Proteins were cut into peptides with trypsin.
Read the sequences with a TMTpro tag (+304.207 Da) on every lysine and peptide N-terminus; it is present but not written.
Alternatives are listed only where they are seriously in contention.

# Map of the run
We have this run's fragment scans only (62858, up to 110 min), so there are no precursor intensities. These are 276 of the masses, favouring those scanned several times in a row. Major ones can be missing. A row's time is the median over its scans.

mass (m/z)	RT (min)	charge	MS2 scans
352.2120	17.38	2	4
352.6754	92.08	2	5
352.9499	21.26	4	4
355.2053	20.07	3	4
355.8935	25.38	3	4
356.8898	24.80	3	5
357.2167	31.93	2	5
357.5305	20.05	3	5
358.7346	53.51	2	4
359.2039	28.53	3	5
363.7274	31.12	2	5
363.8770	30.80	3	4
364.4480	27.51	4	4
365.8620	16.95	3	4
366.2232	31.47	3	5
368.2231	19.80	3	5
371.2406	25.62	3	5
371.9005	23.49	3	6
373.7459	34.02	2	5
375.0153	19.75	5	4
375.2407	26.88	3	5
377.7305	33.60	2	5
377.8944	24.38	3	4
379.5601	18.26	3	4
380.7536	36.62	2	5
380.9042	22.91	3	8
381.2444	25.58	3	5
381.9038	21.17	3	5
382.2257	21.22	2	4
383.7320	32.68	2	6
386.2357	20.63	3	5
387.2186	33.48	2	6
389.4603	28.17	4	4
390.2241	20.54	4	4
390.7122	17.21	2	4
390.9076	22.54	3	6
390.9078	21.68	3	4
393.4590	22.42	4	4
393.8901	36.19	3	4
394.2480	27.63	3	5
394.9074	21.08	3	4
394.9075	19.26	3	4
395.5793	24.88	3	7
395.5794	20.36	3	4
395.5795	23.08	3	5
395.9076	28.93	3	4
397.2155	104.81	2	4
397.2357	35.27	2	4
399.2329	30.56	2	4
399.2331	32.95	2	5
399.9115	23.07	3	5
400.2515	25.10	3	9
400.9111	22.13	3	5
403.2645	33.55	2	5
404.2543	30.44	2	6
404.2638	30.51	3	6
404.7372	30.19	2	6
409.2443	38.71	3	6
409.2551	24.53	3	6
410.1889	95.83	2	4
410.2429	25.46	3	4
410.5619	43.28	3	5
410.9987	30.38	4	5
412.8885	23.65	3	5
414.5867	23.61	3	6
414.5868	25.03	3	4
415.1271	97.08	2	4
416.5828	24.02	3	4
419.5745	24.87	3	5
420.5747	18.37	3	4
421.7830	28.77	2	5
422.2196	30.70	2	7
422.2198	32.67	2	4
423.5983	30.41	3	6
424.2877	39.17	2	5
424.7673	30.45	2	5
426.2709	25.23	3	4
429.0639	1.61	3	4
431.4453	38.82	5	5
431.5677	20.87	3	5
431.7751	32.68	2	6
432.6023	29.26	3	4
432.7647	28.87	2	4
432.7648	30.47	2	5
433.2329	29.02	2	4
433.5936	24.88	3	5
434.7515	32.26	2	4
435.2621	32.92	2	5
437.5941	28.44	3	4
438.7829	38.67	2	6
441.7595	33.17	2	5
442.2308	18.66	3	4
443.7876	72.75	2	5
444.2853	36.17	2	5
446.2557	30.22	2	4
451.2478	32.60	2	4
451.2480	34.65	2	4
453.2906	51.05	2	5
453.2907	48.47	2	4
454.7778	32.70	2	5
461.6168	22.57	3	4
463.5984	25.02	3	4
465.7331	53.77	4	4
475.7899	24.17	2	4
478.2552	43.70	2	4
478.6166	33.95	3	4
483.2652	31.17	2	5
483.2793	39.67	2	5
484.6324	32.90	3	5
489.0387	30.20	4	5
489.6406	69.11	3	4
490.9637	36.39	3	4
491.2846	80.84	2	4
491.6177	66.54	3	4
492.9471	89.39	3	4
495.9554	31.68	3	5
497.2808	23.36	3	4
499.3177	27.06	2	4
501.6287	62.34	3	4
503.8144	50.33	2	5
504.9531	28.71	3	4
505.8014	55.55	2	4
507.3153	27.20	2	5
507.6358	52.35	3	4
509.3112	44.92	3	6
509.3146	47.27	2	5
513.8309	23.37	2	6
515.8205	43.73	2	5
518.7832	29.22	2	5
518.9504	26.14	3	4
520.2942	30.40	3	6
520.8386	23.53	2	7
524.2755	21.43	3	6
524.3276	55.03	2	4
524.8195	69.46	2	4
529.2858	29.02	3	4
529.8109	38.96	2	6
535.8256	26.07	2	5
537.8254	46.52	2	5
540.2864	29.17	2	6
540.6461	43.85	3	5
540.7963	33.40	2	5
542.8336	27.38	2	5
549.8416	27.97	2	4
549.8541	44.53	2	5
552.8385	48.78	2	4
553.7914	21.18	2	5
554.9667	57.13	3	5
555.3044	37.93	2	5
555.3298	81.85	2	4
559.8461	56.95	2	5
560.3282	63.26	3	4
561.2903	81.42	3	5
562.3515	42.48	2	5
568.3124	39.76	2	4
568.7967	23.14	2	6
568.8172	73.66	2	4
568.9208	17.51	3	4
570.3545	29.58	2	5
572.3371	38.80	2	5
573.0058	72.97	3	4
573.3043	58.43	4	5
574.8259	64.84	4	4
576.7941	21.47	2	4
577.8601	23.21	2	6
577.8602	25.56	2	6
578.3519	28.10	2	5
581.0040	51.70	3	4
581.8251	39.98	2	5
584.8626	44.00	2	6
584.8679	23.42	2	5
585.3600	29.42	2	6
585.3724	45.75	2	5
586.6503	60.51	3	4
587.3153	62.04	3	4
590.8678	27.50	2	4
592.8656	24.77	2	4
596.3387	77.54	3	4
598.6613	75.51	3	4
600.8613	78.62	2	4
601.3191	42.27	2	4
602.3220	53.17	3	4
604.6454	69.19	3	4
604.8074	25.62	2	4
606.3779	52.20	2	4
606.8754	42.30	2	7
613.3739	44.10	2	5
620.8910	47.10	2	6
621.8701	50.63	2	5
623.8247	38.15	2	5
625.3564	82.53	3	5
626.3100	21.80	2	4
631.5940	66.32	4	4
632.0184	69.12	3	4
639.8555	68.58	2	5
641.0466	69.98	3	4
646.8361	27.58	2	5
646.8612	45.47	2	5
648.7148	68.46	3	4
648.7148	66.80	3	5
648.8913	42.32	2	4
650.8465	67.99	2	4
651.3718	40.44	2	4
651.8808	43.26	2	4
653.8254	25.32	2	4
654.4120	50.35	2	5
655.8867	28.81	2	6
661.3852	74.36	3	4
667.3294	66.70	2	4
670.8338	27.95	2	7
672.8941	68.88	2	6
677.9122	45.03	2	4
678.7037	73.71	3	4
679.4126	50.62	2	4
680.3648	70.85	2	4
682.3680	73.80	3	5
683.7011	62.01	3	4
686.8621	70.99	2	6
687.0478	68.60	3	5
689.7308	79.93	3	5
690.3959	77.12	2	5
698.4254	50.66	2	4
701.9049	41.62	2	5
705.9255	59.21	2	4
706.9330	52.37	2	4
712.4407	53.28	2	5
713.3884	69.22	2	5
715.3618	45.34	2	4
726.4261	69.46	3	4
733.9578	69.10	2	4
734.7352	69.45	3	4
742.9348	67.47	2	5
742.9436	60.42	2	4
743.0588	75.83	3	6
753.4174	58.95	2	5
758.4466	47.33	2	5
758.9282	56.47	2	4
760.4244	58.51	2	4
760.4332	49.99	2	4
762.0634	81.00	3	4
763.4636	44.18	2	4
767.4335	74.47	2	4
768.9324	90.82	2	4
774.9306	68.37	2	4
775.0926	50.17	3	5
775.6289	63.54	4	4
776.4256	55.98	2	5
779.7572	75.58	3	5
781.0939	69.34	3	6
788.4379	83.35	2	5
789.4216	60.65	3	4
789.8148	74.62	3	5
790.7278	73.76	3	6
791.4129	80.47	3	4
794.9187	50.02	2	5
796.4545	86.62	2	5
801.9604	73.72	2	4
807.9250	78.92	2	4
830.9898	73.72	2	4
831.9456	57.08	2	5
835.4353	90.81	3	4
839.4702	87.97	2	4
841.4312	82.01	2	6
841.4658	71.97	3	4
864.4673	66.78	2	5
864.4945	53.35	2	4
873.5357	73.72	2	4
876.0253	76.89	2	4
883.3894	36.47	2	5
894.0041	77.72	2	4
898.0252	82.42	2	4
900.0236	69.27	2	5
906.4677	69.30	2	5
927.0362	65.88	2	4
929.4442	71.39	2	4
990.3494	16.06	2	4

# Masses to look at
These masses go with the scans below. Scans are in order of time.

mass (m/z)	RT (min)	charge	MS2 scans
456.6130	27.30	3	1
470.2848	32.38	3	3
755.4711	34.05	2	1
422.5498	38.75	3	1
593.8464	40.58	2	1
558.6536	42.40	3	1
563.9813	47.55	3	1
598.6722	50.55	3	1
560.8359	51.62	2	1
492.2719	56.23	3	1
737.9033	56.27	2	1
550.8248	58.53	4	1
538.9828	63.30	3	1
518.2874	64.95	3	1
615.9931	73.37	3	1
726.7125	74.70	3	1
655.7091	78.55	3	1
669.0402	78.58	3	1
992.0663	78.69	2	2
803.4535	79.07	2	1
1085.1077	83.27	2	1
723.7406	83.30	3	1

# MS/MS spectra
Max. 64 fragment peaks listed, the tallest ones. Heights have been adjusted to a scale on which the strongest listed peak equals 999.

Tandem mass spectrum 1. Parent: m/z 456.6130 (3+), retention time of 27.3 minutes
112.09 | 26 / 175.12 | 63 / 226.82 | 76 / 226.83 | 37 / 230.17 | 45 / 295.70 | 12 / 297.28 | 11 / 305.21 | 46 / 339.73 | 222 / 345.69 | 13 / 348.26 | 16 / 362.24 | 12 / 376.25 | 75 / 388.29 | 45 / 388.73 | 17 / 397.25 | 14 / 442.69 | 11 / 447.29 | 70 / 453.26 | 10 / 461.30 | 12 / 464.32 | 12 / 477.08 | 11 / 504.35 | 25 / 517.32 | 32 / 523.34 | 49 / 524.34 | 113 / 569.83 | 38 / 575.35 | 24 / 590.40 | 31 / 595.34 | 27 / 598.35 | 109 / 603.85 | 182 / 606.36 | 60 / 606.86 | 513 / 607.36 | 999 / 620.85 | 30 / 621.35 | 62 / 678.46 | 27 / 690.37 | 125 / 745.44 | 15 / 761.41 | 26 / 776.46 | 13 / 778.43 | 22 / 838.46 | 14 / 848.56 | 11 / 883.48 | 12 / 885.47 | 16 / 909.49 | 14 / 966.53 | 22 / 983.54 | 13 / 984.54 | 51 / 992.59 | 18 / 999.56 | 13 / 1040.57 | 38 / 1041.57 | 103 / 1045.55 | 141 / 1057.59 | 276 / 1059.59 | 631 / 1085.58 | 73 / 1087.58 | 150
Proposed peptides:
1. AAQDAKR [0.85]
Annotated peaks: 175.12: y1 | 678.46: y3 | 339.73: y3(2+) | 397.25: y4(2+) | 992.59: y6 | 376.25: b1 | 447.29: b2 | 575.35: b3 | 690.37: b4 | 761.41: b5 | 590.40: y2-NH3 | 295.70: y2-NH3(2+) | 776.46: y4-NH3 | 388.73: y4-NH3(2+) | 348.26: a1 | 112.09: Imm-R-NH3 | 305.21: intact tag

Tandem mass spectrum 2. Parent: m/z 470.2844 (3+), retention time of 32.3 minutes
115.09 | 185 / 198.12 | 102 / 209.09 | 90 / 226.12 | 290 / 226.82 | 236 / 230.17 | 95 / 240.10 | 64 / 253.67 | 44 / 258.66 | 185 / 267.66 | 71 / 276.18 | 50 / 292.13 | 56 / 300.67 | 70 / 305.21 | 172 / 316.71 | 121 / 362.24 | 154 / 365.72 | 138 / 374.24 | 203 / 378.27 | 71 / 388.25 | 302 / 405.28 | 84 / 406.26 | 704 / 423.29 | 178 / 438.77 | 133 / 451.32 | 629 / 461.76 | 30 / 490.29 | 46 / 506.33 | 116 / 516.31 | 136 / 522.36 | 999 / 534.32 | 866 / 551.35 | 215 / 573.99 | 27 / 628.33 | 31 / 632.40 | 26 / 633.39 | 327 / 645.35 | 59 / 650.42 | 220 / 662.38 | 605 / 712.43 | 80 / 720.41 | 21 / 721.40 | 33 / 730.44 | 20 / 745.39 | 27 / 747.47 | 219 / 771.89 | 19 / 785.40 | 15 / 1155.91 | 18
Proposed peptides:
1. TQQPQAK [0.99]
Annotated peaks: 451.32: y1 | 522.36: y2 | 650.42: y3 | 747.47: y4 | 374.24: y4(2+) | 406.26: b1 | 534.32: b2 | 662.38: b3 | 633.39: y3-NH3 | 730.44: y4-NH3 | 365.72: y4-NH3(2+) | 516.31: b2-H2O | 645.35: b3-NH3 | 378.27: a1 | 506.33: a2 | 198.12: QP-CO internal | 226.12: QP internal | 305.21: intact tag

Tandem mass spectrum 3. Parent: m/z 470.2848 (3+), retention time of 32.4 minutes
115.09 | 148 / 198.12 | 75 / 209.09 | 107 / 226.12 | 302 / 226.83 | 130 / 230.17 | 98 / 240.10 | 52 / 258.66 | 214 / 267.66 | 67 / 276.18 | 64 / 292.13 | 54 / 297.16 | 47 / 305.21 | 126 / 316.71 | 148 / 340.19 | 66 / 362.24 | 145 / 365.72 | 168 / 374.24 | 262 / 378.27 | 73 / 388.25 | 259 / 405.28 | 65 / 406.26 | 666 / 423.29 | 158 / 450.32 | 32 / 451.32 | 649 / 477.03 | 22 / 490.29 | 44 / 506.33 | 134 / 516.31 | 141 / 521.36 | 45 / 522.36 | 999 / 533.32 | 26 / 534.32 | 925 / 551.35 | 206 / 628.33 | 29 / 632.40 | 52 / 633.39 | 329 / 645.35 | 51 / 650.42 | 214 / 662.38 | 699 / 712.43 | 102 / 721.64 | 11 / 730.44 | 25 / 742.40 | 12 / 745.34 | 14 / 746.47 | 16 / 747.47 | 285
Same precursor as scan 2 and at about the same time. Shared peaks include that scan's b1, b2, b3, y1, y2, y3, y4 and y4(2+).
Proposed peptides:
1. TQQPQAK [0.99]
Annotated peaks: 451.32: y1 | 522.36: y2 | 650.42: y3 | 747.47: y4 | 374.24: y4(2+) | 406.26: b1 | 534.32: b2 | 662.38: b3 | 632.40: y3-H2O | 633.39: y3-NH3 | 730.44: y4-NH3 | 365.72: y4-NH3(2+) | 516.31: b2-H2O | 645.35: b3-NH3 | 742.40: b4-NH3 | 378.27: a1 | 506.33: a2 | 198.12: QP-CO internal | 226.12: QP internal | 297.16: PQA internal | 305.21: intact tag

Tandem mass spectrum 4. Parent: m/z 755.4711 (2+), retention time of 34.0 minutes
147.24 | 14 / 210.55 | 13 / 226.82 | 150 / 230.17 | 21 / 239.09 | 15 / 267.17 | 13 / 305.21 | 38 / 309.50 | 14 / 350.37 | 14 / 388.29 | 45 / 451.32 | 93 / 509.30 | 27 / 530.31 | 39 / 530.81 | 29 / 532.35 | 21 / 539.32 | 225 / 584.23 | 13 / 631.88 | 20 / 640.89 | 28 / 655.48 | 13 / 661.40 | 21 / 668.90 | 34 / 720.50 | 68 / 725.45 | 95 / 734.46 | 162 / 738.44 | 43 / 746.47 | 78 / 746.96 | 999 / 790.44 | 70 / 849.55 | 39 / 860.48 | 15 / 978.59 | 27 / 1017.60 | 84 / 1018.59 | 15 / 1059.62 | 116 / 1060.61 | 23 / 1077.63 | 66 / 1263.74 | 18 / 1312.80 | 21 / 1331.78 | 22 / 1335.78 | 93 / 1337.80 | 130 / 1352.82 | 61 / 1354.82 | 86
Proposed peptides:
1. AREELRK [0.75]
Annotated peaks: 451.32: y1 | 720.50: y3 | 849.55: y4 | 978.59: y5 | 532.35: b2 | 661.40: b3 | 790.44: b4 | 1059.62: b6 | 530.31: b6(2+) | 746.47: precursor-H2O(2+) | 746.96: precursor-NH3(2+) | 305.21: intact tag

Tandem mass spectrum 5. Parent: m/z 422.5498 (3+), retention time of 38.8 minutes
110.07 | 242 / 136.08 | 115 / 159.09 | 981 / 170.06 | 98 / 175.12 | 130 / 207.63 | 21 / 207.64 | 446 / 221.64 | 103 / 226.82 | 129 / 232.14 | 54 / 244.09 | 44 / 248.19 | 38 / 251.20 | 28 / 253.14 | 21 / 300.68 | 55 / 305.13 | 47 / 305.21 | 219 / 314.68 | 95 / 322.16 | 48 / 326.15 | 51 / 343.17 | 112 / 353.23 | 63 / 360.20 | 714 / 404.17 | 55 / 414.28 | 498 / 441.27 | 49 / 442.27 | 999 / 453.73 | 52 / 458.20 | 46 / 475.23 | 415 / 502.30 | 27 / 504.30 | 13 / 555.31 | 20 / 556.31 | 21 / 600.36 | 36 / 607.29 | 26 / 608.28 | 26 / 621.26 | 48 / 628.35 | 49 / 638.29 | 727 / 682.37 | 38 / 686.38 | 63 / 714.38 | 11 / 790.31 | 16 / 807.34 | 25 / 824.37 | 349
Proposed peptides:
1. HWYDQGR [0.99]
Annotated peaks: 175.12: y1 | 232.14: y2 | 360.20: y3 | 475.23: y4 | 638.29: y5 | 824.37: y6 | 442.27: b1 | 221.64: b1(2+) | 628.35: b2 | 314.68: b2(2+) | 453.73: b4(2+) | 343.17: y3-NH3 | 458.20: y4-NH3 | 621.26: y5-NH3 | 807.34: y6-NH3 | 404.17: y6-NH3(2+) | 414.28: a1 | 600.36: a2 | 244.09: DQ internal | 110.07: Imm-H | 136.08: Imm-Y | 159.09: Imm-W | 305.21: intact tag

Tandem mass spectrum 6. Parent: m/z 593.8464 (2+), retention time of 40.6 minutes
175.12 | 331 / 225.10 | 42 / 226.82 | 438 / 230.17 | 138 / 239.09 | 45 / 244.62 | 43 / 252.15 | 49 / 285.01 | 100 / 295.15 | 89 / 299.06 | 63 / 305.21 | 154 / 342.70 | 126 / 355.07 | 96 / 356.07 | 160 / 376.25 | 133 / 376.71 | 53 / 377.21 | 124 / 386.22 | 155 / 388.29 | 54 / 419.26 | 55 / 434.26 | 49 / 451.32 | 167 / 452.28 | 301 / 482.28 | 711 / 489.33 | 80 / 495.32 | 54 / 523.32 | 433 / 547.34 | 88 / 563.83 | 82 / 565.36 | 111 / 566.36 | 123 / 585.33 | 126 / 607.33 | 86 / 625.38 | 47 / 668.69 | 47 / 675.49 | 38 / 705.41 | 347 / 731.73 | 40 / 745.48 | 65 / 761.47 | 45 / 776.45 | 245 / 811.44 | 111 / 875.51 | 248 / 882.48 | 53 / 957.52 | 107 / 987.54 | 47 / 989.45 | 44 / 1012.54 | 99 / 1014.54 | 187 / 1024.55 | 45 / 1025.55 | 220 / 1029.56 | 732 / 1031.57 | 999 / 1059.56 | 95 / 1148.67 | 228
Proposed peptides:
1. ALTDAVHR [0.98]
Annotated peaks: 175.12: y1 | 482.28: y4 | 811.44: y7 | 376.25: b1 | 489.33: b2 | 705.41: b4 | 776.45: b5 | 875.51: b6 | 295.15: y2-NH3 | 585.33: precursor-NH3(2+) | 305.21: intact tag

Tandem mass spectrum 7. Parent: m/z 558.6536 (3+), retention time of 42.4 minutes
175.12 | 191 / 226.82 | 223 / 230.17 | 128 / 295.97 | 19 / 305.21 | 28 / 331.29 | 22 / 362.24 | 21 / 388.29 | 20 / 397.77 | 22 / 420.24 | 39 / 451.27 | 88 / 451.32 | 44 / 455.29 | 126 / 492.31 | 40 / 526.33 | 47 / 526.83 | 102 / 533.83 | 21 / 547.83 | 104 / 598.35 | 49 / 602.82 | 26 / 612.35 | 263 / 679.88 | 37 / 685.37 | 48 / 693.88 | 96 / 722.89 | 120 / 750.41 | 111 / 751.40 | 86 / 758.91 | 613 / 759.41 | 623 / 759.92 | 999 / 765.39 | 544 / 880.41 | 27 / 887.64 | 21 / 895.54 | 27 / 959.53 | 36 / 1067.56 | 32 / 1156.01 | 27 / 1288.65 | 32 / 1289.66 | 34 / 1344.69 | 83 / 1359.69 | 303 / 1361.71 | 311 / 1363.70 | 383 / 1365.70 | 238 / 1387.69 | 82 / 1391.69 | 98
Proposed peptides:
1. GKDGQEYLR [0.99]
Annotated peaks: 175.12: y1 | 451.27: y3 | 765.39: y6 | 880.41: y7 | 362.24: b1 | 397.77: b2(2+) | 455.29: b3(2+) | 547.83: b5(2+) | 612.35: b6(2+) | 693.88: b7(2+) | 685.37: b7-NH3(2+) | 305.21: intact tag

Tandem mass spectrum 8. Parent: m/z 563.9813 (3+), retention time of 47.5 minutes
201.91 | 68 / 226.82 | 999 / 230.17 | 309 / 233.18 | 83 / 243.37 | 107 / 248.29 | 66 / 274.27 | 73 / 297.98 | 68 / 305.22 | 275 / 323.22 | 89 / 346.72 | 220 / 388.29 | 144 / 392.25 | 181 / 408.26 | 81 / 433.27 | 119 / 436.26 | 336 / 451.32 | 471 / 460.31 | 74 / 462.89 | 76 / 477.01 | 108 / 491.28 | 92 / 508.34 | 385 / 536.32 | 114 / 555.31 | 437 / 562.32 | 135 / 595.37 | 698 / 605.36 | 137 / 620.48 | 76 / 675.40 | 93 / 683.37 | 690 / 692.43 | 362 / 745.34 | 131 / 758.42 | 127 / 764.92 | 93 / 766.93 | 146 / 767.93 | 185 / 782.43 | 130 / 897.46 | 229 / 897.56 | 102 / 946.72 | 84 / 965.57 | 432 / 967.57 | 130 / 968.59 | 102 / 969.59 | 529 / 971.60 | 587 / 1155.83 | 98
Proposed peptides:
1. SYQVDTPSGK [0.99]
Annotated peaks: 451.32: y1 | 508.34: y2 | 595.37: y3 | 692.43: y4 | 346.72: y4(2+) | 392.25: b1 | 555.31: b2 | 683.37: b3 | 782.43: b4 | 897.46: b5 | 675.40: y4-NH3 | 305.22: intact tag

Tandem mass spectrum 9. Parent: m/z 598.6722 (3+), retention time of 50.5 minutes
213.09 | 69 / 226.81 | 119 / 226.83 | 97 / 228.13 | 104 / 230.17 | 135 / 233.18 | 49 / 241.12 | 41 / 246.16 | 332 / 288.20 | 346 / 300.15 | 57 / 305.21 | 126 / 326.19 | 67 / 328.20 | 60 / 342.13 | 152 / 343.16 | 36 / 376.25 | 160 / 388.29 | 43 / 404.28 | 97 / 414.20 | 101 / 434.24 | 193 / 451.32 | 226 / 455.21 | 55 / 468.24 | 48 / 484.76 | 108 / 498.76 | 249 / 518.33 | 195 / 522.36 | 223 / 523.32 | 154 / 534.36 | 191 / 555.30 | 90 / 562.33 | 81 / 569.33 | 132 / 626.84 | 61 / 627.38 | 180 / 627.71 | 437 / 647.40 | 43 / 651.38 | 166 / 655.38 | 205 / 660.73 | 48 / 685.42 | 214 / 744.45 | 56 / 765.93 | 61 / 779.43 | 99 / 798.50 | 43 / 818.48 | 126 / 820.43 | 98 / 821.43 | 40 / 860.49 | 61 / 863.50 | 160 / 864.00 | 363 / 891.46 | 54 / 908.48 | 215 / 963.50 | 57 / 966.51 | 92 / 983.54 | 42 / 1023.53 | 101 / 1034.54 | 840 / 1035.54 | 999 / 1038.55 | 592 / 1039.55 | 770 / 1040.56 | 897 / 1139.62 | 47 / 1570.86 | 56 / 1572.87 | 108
Proposed peptides:
1. VNHPN[+0.9840]ELYAK [0.98]
Annotated peaks: 451.32: y1 | 522.36: y2 | 685.42: y3 | 798.50: y4 | 1139.62: y7 | 404.28: b1 | 518.33: b2 | 655.38: b3 | 328.20: b3(2+) | 434.24: b5(2+) | 498.76: b6(2+) | 555.30: b7(2+) | 627.38: a3 | 305.21: intact tag

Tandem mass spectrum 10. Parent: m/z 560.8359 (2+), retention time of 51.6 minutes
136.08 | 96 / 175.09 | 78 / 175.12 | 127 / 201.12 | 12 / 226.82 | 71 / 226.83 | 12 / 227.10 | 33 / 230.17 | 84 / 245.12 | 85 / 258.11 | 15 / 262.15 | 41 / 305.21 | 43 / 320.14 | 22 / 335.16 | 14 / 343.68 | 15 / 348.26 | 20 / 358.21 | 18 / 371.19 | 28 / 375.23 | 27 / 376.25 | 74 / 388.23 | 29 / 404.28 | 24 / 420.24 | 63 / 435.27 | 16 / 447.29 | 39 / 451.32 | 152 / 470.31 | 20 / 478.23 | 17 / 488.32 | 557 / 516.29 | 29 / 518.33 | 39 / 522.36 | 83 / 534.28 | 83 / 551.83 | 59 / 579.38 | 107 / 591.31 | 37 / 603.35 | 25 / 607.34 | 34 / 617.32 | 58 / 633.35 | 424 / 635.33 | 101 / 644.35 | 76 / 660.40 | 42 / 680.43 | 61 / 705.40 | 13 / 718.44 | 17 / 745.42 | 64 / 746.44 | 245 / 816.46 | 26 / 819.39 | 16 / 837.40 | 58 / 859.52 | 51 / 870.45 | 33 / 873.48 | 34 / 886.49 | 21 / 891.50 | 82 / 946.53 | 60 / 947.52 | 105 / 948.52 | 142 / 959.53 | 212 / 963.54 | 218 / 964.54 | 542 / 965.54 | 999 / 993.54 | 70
Proposed peptides:
1. AAADLISR [0.99]
Annotated peaks: 175.12: y1 | 262.15: y2 | 375.23: y3 | 488.32: y4 | 603.35: y5 | 745.42: y7 | 376.25: b1 | 447.29: b2 | 518.33: b3 | 633.35: b4 | 746.44: b5 | 859.52: b6 | 245.12: y2-NH3 | 358.21: y3-NH3 | 470.31: y4-H2O | 348.26: a1 | 718.44: a5 | 551.83: precursor-H2O(2+) | 258.11: AAD internal | 371.19: AADL internal | 305.21: intact tag

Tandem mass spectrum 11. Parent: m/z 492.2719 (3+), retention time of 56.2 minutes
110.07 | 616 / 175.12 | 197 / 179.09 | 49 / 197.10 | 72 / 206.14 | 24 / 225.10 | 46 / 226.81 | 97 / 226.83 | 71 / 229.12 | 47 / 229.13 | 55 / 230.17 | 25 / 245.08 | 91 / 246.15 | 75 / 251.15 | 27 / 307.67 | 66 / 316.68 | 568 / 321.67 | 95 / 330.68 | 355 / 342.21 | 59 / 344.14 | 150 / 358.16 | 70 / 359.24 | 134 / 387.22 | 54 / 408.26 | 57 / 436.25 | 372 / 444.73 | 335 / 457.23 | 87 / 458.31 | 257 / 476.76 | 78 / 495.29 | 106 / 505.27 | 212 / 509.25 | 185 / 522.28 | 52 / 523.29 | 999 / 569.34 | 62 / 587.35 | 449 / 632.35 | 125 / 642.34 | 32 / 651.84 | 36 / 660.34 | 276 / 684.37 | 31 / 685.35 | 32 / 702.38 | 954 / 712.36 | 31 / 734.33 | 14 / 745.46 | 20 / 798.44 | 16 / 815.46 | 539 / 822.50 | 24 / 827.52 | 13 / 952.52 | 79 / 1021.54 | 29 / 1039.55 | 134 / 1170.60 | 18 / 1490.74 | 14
Proposed peptides:
1. MSHLDEVIAR [0.99]
Annotated peaks: 175.12: y1 | 246.15: y2 | 359.24: y3 | 458.31: y4 | 587.35: y5 | 702.38: y6 | 815.46: y7 | 952.52: y8 | 476.76: y8(2+) | 1039.55: y9 | 436.25: b1 | 523.29: b2 | 660.34: b3 | 330.68: b3(2+) | 387.22: b4(2+) | 444.73: b5(2+) | 509.25: b6(2+) | 229.13: y2-NH3 | 342.21: y3-NH3 | 569.34: y5-H2O | 684.37: y6-H2O | 685.35: y6-NH3 | 798.44: y7-NH3 | 1021.54: y9-H2O | 505.27: b2-H2O | 642.34: b3-H2O | 321.67: b3-H2O(2+) | 408.26: a1 | 495.29: a2 | 632.35: a3 | 197.10: SH-CO internal | 225.10: SH internal | 229.12: LD internal | 245.08: DE internal | 251.15: HL internal | 344.14: DEV internal | 358.16: LDE internal | 457.23: LDEV internal | 110.07: Imm-H

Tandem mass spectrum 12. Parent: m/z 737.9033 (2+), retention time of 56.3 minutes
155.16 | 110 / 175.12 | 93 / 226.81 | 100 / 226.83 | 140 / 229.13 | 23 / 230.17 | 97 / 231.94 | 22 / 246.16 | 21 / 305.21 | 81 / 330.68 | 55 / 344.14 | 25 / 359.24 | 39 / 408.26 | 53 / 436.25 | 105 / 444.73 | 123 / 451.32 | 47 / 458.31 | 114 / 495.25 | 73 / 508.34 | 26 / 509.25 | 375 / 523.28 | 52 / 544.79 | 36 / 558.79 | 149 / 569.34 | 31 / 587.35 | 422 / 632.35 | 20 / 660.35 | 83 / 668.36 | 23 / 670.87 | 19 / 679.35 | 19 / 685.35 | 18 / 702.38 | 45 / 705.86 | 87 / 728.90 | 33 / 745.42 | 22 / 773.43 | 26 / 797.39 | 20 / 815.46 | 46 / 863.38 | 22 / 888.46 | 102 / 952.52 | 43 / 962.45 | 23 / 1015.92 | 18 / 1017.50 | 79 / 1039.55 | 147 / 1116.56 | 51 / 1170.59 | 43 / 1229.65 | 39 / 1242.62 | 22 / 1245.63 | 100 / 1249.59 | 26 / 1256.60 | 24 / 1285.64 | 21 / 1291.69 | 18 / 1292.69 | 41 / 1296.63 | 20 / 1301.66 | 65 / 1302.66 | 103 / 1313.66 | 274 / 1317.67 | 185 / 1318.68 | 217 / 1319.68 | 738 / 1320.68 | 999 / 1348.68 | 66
Same neutral mass as scan 11, at another charge and at about the same time. Recurring here: that scan's y2, y3, y4, y5, y6, y7, y8 and y9.
Proposed peptides:
1. MSHLDEVIAR [0.99]
Annotated peaks: 175.12: y1 | 246.16: y2 | 359.24: y3 | 458.31: y4 | 587.35: y5 | 702.38: y6 | 815.46: y7 | 952.52: y8 | 1039.55: y9 | 436.25: b1 | 523.28: b2 | 660.35: b3 | 773.43: b4 | 888.46: b5 | 444.73: b5(2+) | 1017.50: b6 | 509.25: b6(2+) | 1116.56: b7 | 558.79: b7(2+) | 1229.65: b8 | 229.13: y2-NH3 | 569.34: y5-H2O | 685.35: y6-NH3 | 408.26: a1 | 632.35: a3 | 728.90: precursor-H2O(2+) | 344.14: DEV internal | 305.21: intact tag

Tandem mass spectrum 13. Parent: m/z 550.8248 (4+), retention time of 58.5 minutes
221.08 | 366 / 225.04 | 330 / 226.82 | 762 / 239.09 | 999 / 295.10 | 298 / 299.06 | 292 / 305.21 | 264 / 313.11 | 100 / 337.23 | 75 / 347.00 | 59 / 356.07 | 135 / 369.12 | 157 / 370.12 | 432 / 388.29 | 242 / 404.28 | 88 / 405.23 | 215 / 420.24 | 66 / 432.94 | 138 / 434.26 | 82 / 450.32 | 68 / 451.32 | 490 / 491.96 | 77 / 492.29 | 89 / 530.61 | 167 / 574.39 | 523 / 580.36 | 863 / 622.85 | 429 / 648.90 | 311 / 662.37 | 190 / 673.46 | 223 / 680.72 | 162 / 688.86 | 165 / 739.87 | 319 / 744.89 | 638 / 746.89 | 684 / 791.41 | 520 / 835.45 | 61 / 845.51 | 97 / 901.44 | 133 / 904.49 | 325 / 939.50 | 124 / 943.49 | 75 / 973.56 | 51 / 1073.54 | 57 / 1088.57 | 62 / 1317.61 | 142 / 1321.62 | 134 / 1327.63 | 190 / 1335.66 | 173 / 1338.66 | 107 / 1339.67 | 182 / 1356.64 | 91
Proposed peptides:
1. EDIELHKEFK [0.99]
Annotated peaks: 451.32: y1 | 580.36: y4(2+) | 648.90: y5(2+) | 432.94: y5(3+) | 434.26: b1 | 662.37: b3 | 791.41: b4 | 904.49: b5 | 491.96: b7(3+) | 305.21: intact tag | 492.29: b7(3+) isotope
Probably co-isolated: VVAVGDQVEK (3+, m/z 551.33): 574.39: b3 | 673.46: b4 | 845.51: b6 | 973.56: b7

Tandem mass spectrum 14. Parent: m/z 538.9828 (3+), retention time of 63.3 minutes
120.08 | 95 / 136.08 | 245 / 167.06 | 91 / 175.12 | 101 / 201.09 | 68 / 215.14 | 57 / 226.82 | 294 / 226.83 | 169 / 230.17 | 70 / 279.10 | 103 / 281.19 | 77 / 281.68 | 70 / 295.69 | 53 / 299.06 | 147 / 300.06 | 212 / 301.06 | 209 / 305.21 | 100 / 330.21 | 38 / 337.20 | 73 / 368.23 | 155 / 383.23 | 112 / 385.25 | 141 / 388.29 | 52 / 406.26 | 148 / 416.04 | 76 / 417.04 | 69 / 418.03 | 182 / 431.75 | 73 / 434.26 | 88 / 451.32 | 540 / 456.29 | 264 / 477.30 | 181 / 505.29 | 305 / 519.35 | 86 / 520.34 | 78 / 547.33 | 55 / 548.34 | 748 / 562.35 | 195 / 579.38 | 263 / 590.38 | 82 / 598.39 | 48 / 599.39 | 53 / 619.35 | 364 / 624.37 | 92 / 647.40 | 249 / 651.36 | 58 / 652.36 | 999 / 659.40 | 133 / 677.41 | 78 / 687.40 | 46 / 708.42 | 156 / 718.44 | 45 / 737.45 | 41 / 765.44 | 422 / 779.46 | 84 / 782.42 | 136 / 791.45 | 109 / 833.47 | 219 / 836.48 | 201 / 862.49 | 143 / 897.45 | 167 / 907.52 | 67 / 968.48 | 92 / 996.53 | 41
Proposed peptides:
1. EAFLAAEQK [0.99]
Annotated peaks: 451.32: y1 | 579.38: y2 | 708.42: y3 | 779.46: y4 | 434.26: b1 | 505.29: b2 | 652.36: b3 | 765.44: b4 | 836.48: b5 | 907.52: b6 | 562.35: y2-NH3 | 281.68: y2-NH3(2+) | 833.47: y5-NH3 | 406.26: a1 | 477.30: a2 | 624.37: a3 | 737.45: a4 | 201.09: AE internal | 120.08: Imm-F | 305.21: intact tag

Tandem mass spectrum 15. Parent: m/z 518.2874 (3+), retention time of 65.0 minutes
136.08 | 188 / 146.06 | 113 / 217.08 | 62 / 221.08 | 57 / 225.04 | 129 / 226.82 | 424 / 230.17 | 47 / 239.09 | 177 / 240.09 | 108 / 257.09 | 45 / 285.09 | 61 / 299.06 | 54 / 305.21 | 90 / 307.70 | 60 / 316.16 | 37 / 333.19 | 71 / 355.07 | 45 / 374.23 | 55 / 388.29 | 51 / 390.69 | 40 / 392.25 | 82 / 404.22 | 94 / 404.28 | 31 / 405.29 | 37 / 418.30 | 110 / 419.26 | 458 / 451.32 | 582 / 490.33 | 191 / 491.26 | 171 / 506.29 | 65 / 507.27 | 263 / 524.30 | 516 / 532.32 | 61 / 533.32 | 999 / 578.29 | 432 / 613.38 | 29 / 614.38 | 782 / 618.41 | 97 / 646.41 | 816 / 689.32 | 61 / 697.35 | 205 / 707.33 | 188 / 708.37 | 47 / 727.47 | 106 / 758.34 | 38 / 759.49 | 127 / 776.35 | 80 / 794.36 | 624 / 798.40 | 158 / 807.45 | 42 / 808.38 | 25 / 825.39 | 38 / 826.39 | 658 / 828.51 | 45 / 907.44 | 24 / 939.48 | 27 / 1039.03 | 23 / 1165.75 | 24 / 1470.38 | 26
Proposed peptides:
1. LDIISESSAASR [0.99]
Annotated peaks: 333.19: y3 | 404.22: y4 | 491.26: y5 | 578.29: y6 | 707.33: y7 | 794.36: y8 | 418.30: b1 | 533.32: b2 | 646.41: b3 | 759.49: b4 | 316.16: y3-NH3 | 689.32: y7-H2O | 776.35: y8-H2O | 828.51: b5-H2O | 618.41: a3 | 305.21: intact tag

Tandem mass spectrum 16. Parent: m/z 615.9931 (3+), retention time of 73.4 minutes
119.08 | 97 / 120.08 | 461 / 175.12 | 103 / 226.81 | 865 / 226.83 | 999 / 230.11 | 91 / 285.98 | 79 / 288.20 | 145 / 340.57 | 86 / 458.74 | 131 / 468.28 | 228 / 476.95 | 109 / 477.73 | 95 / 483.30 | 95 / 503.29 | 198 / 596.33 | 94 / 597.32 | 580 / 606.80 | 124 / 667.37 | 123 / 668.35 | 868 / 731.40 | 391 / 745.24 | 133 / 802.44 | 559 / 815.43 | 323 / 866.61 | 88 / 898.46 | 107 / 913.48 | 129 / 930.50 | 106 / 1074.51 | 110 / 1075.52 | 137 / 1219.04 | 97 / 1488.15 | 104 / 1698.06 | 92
Proposed peptides:
1. YQ[+0.9840]AFTQADLTNLR [0.98]
Annotated peaks: 175.12: y1 | 288.20: y2 | 503.29: y4 | 731.40: y6 | 802.44: y7 | 930.50: y8 | 468.28: b1 | 597.32: b2 | 668.35: b3 | 815.43: b4 | 898.46: b5-H2O | 230.11: TQ internal | 120.08: Imm-F

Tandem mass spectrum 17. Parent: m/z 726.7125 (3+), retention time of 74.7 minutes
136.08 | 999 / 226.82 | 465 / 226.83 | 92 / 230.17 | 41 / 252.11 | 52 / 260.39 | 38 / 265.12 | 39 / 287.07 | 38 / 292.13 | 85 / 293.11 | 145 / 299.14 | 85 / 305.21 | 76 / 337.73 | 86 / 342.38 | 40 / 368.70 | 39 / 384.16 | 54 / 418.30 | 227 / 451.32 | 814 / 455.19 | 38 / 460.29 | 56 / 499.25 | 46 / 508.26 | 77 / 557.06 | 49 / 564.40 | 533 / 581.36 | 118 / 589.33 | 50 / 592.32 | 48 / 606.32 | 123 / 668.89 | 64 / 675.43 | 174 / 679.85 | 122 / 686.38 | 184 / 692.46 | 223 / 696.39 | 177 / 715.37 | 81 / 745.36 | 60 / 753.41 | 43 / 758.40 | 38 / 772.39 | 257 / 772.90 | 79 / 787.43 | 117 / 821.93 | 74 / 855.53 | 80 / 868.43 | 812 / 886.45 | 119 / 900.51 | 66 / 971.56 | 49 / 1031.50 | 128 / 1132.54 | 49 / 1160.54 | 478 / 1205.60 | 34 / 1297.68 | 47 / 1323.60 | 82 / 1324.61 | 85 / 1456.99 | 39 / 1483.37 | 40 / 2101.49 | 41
Proposed peptides:
1. IYDGDYEYYQLK [0.99]
Annotated peaks: 451.32: y1 | 564.40: y2 | 692.46: y3 | 855.53: y4 | 418.30: b1 | 581.36: b2 | 696.39: b3 | 753.41: b4 | 868.43: b5 | 1031.50: b6 | 1160.54: b7 | 1323.60: b8 | 675.43: y3-NH3 | 1132.54: a7 | 265.12: YE-CO internal | 292.13: YQ internal | 293.11: YE internal | 136.08: Imm-Y | 305.21: intact tag | 1324.61: b8 isotope
Probably co-isolated: NHDTGVSPVFAGGVEYAITPEIATR (4+, m/z 727.13): 460.29: y4 | 589.33: y5 | 686.38: y6 | 772.39: b4 | 787.43: y7 | 900.51: y8 | 971.56: y9

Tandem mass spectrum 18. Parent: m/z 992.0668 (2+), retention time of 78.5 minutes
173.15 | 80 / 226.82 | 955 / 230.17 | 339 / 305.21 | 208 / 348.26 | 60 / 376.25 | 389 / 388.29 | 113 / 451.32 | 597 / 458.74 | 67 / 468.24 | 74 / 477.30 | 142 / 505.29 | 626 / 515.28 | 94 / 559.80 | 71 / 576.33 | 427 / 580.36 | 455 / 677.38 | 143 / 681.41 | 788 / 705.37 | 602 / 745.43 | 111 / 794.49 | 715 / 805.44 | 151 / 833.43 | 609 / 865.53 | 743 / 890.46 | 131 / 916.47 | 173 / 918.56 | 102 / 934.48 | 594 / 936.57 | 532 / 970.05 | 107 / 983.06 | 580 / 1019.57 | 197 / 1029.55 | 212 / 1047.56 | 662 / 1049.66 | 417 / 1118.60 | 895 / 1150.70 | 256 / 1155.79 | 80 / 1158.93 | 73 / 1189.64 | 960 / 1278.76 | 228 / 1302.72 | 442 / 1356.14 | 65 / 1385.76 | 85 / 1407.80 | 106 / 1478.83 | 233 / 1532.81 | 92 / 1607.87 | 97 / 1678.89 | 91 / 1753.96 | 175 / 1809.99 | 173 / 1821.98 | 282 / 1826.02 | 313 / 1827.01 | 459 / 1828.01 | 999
Proposed peptides:
1. AEAEQTLAALTEK [0.99]
Annotated peaks: 451.32: y1 | 580.36: y2 | 681.41: y3 | 794.49: y4 | 865.53: y5 | 936.57: y6 | 1049.66: y7 | 1150.70: y8 | 1278.76: y9 | 1407.80: y10 | 1478.83: y11 | 1607.87: y12 | 376.25: b1 | 505.29: b2 | 576.33: b3 | 705.37: b4 | 833.43: b5 | 934.48: b6 | 1047.56: b7 | 1118.60: b8 | 1189.64: b9 | 1302.72: b10 | 1532.81: b12 | 918.56: y6-H2O | 916.47: b6-H2O | 1029.55: b7-H2O | 1385.76: b11-H2O | 348.26: a1 | 477.30: a2 | 677.38: a4 | 805.44: a5 | 1019.57: a7 | 983.06: precursor-H2O(2+) | 305.21: intact tag

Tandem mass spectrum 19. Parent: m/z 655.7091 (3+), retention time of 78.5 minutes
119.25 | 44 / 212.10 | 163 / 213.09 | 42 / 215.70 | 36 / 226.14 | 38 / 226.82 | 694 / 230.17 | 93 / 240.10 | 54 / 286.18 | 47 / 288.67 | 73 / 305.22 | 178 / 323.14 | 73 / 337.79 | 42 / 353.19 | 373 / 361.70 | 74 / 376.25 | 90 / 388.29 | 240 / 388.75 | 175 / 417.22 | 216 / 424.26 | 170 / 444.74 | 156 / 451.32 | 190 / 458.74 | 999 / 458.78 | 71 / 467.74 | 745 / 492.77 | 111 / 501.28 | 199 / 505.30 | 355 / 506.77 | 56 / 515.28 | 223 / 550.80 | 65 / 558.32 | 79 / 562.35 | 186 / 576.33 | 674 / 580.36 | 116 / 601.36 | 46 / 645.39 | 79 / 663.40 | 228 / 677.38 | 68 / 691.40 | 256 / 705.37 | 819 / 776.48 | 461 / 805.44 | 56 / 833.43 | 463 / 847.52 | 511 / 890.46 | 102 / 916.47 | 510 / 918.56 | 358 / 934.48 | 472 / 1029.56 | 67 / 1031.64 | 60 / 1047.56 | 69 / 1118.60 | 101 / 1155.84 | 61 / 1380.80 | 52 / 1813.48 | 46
Against scan 18, the neutral mass is about 18.01 Da lighter. The peaks in common include scan 18's b3, b4, b5, b6, b7, b8, y1 and y2. Moved by the same mass: scan 18's y3 to 663.40, y4 to 776.48, y5 to 847.52, y6 to 918.56, y7 to 1031.64.
Proposed peptides:
1. AEAEQTLAALT[-18.0106]EK [0.80]
2. AEAEQTLAALTE[-18.0106]K [0.10]
Localization is not certain.
Annotated peaks, taking the likeliest candidate: 451.32: y1 | 580.36: y2 | 663.40: y3 | 776.48: y4 | 388.75: y4(2+) | 847.52: y5 | 424.26: y5(2+) | 918.56: y6 | 1031.64: y7 | 376.25: b1 | 505.30: b2 | 576.33: b3 | 705.37: b4 | 833.43: b5 | 934.48: b6 | 1047.56: b7 | 1118.60: b8 | 562.35: y2-H2O | 645.39: y3-H2O | 558.32: b3-H2O | 916.47: b6-H2O | 677.38: a4 | 805.44: a5 | 213.09: T[-18.0106]E internal | 286.18: TLA internal | 305.22: intact tag

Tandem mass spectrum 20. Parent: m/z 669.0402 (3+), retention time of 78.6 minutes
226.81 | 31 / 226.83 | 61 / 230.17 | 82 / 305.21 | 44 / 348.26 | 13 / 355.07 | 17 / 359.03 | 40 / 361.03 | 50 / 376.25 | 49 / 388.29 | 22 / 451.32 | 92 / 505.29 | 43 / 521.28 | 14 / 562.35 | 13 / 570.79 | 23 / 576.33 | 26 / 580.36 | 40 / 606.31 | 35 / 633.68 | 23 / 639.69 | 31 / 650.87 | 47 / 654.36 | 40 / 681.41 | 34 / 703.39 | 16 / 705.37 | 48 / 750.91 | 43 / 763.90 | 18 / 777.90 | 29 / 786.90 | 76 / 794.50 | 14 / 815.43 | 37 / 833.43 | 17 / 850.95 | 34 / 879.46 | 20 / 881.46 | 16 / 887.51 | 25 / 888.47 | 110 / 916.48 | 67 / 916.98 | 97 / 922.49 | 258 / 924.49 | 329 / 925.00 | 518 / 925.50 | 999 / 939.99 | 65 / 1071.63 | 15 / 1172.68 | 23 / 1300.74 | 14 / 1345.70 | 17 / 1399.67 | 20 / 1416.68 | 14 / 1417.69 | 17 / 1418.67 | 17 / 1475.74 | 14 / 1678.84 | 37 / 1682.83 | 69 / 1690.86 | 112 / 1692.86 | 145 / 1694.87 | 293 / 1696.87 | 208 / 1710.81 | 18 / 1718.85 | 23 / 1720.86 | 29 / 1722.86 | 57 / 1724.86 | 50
Proposed peptides: no confident match

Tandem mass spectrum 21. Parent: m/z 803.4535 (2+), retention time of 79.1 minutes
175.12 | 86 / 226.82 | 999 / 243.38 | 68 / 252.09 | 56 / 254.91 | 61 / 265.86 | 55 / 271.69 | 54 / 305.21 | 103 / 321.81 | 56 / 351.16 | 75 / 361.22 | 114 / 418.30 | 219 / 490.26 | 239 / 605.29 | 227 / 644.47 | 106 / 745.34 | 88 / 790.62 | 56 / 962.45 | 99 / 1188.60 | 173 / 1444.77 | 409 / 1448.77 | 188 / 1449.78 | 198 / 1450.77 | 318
Proposed peptides:
1. ILILEDDESVR [0.99]
Annotated peaks: 175.12: y1 | 361.22: y3 | 490.26: y4 | 605.29: y5 | 962.45: y8 | 1188.60: y10 | 418.30: b1 | 644.47: b3 | 305.21: intact tag

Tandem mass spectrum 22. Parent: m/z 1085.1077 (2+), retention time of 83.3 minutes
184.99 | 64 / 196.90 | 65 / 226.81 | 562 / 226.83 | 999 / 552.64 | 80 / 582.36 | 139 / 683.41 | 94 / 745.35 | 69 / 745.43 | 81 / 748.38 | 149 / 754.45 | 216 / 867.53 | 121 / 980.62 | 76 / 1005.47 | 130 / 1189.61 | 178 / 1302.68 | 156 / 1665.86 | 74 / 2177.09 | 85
Proposed peptides:
1. DVNDEQLALIATMK [0.99]
Annotated peaks: 582.36: y2 | 683.41: y3 | 754.45: y4 | 867.53: y5 | 980.62: y6 | 748.38: b4 | 1005.47: b6 | 1189.61: b8 | 1302.68: b9

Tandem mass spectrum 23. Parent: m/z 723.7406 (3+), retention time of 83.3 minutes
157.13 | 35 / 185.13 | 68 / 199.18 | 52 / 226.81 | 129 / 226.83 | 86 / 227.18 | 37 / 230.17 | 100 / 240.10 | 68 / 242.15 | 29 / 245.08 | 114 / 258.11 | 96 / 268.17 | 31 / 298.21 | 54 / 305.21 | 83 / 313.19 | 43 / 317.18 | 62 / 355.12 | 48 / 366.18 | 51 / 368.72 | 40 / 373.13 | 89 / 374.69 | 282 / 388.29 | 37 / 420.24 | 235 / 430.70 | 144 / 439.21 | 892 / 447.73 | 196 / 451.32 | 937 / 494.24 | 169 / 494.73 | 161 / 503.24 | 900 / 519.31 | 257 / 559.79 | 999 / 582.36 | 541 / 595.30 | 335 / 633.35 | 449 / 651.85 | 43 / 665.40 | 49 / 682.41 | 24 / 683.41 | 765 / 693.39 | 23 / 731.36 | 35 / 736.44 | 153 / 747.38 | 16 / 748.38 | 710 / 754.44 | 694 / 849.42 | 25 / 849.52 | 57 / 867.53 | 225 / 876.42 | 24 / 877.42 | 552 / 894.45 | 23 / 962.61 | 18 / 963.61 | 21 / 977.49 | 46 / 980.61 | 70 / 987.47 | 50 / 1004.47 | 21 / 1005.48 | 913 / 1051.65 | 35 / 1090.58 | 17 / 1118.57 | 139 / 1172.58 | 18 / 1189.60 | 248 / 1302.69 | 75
The same neutral mass as scan 22, at another charge and at about the same time. Recurring here: scan 22's b6, b8, b9, y2, y3, y4, y5 and y6.
Proposed peptides:
1. DVNDEQLALIATMK [0.99]
Annotated peaks: 451.32: y1 | 582.36: y2 | 683.41: y3 | 754.44: y4 | 867.53: y5 | 980.61: y6 | 1051.65: y7 | 420.24: b1 | 519.31: b2 | 633.35: b3 | 748.38: b4 | 877.42: b5 | 1005.48: b6 | 1118.57: b7 | 1189.60: b8 | 1302.69: b9 | 665.40: y3-H2O | 736.44: y4-H2O | 368.72: y4-H2O(2+) | 849.52: y5-H2O | 962.61: y6-H2O | 731.36: b4-NH3 | 987.47: b6-H2O | 1172.58: b8-NH3 | 849.42: a5 | 977.49: a6 | 157.13: LA-CO internal | 185.13: LA internal | 199.18: LI-CO internal | 227.18: LI internal | 240.10: EQ-H2O internal | 242.15: QL internal | 245.08: DE internal | 258.11: EQ internal | 298.21: LAL internal | 313.19: QLA internal | 355.12: DEQ-H2O internal | 373.13: DEQ internal | 305.21: intact tag | 963.61: y6-H2O isotope

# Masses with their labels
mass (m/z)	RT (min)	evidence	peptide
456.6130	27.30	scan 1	AAQDAKR
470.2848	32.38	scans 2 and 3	TQQPQAK
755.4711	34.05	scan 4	AREELRK (uncertain)
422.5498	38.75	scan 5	HWYDQGR
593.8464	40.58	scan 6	ALTDAVHR
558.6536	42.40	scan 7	GKDGQEYLR
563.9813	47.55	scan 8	SYQVDTPSGK
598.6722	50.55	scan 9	VNHPN[+0.9840]ELYAK
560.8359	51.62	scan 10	AAADLISR
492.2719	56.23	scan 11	MSHLDEVIAR
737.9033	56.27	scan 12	MSHLDEVIAR
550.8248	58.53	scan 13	EDIELHKEFK
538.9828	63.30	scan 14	EAFLAAEQK
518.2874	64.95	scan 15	LDIISESSAASR
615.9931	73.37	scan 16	YQ[+0.9840]AFTQADLTNLR
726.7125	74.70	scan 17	IYDGDYEYYQLK
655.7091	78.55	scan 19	AEAEQTLAALT[-18.0106]EK (site uncertain)
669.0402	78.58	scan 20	no label
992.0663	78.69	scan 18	AEAEQTLAALTEK
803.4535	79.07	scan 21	ILILEDDESVR
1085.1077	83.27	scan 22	DVNDEQLALIATMK
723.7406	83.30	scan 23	DVNDEQLALIATMK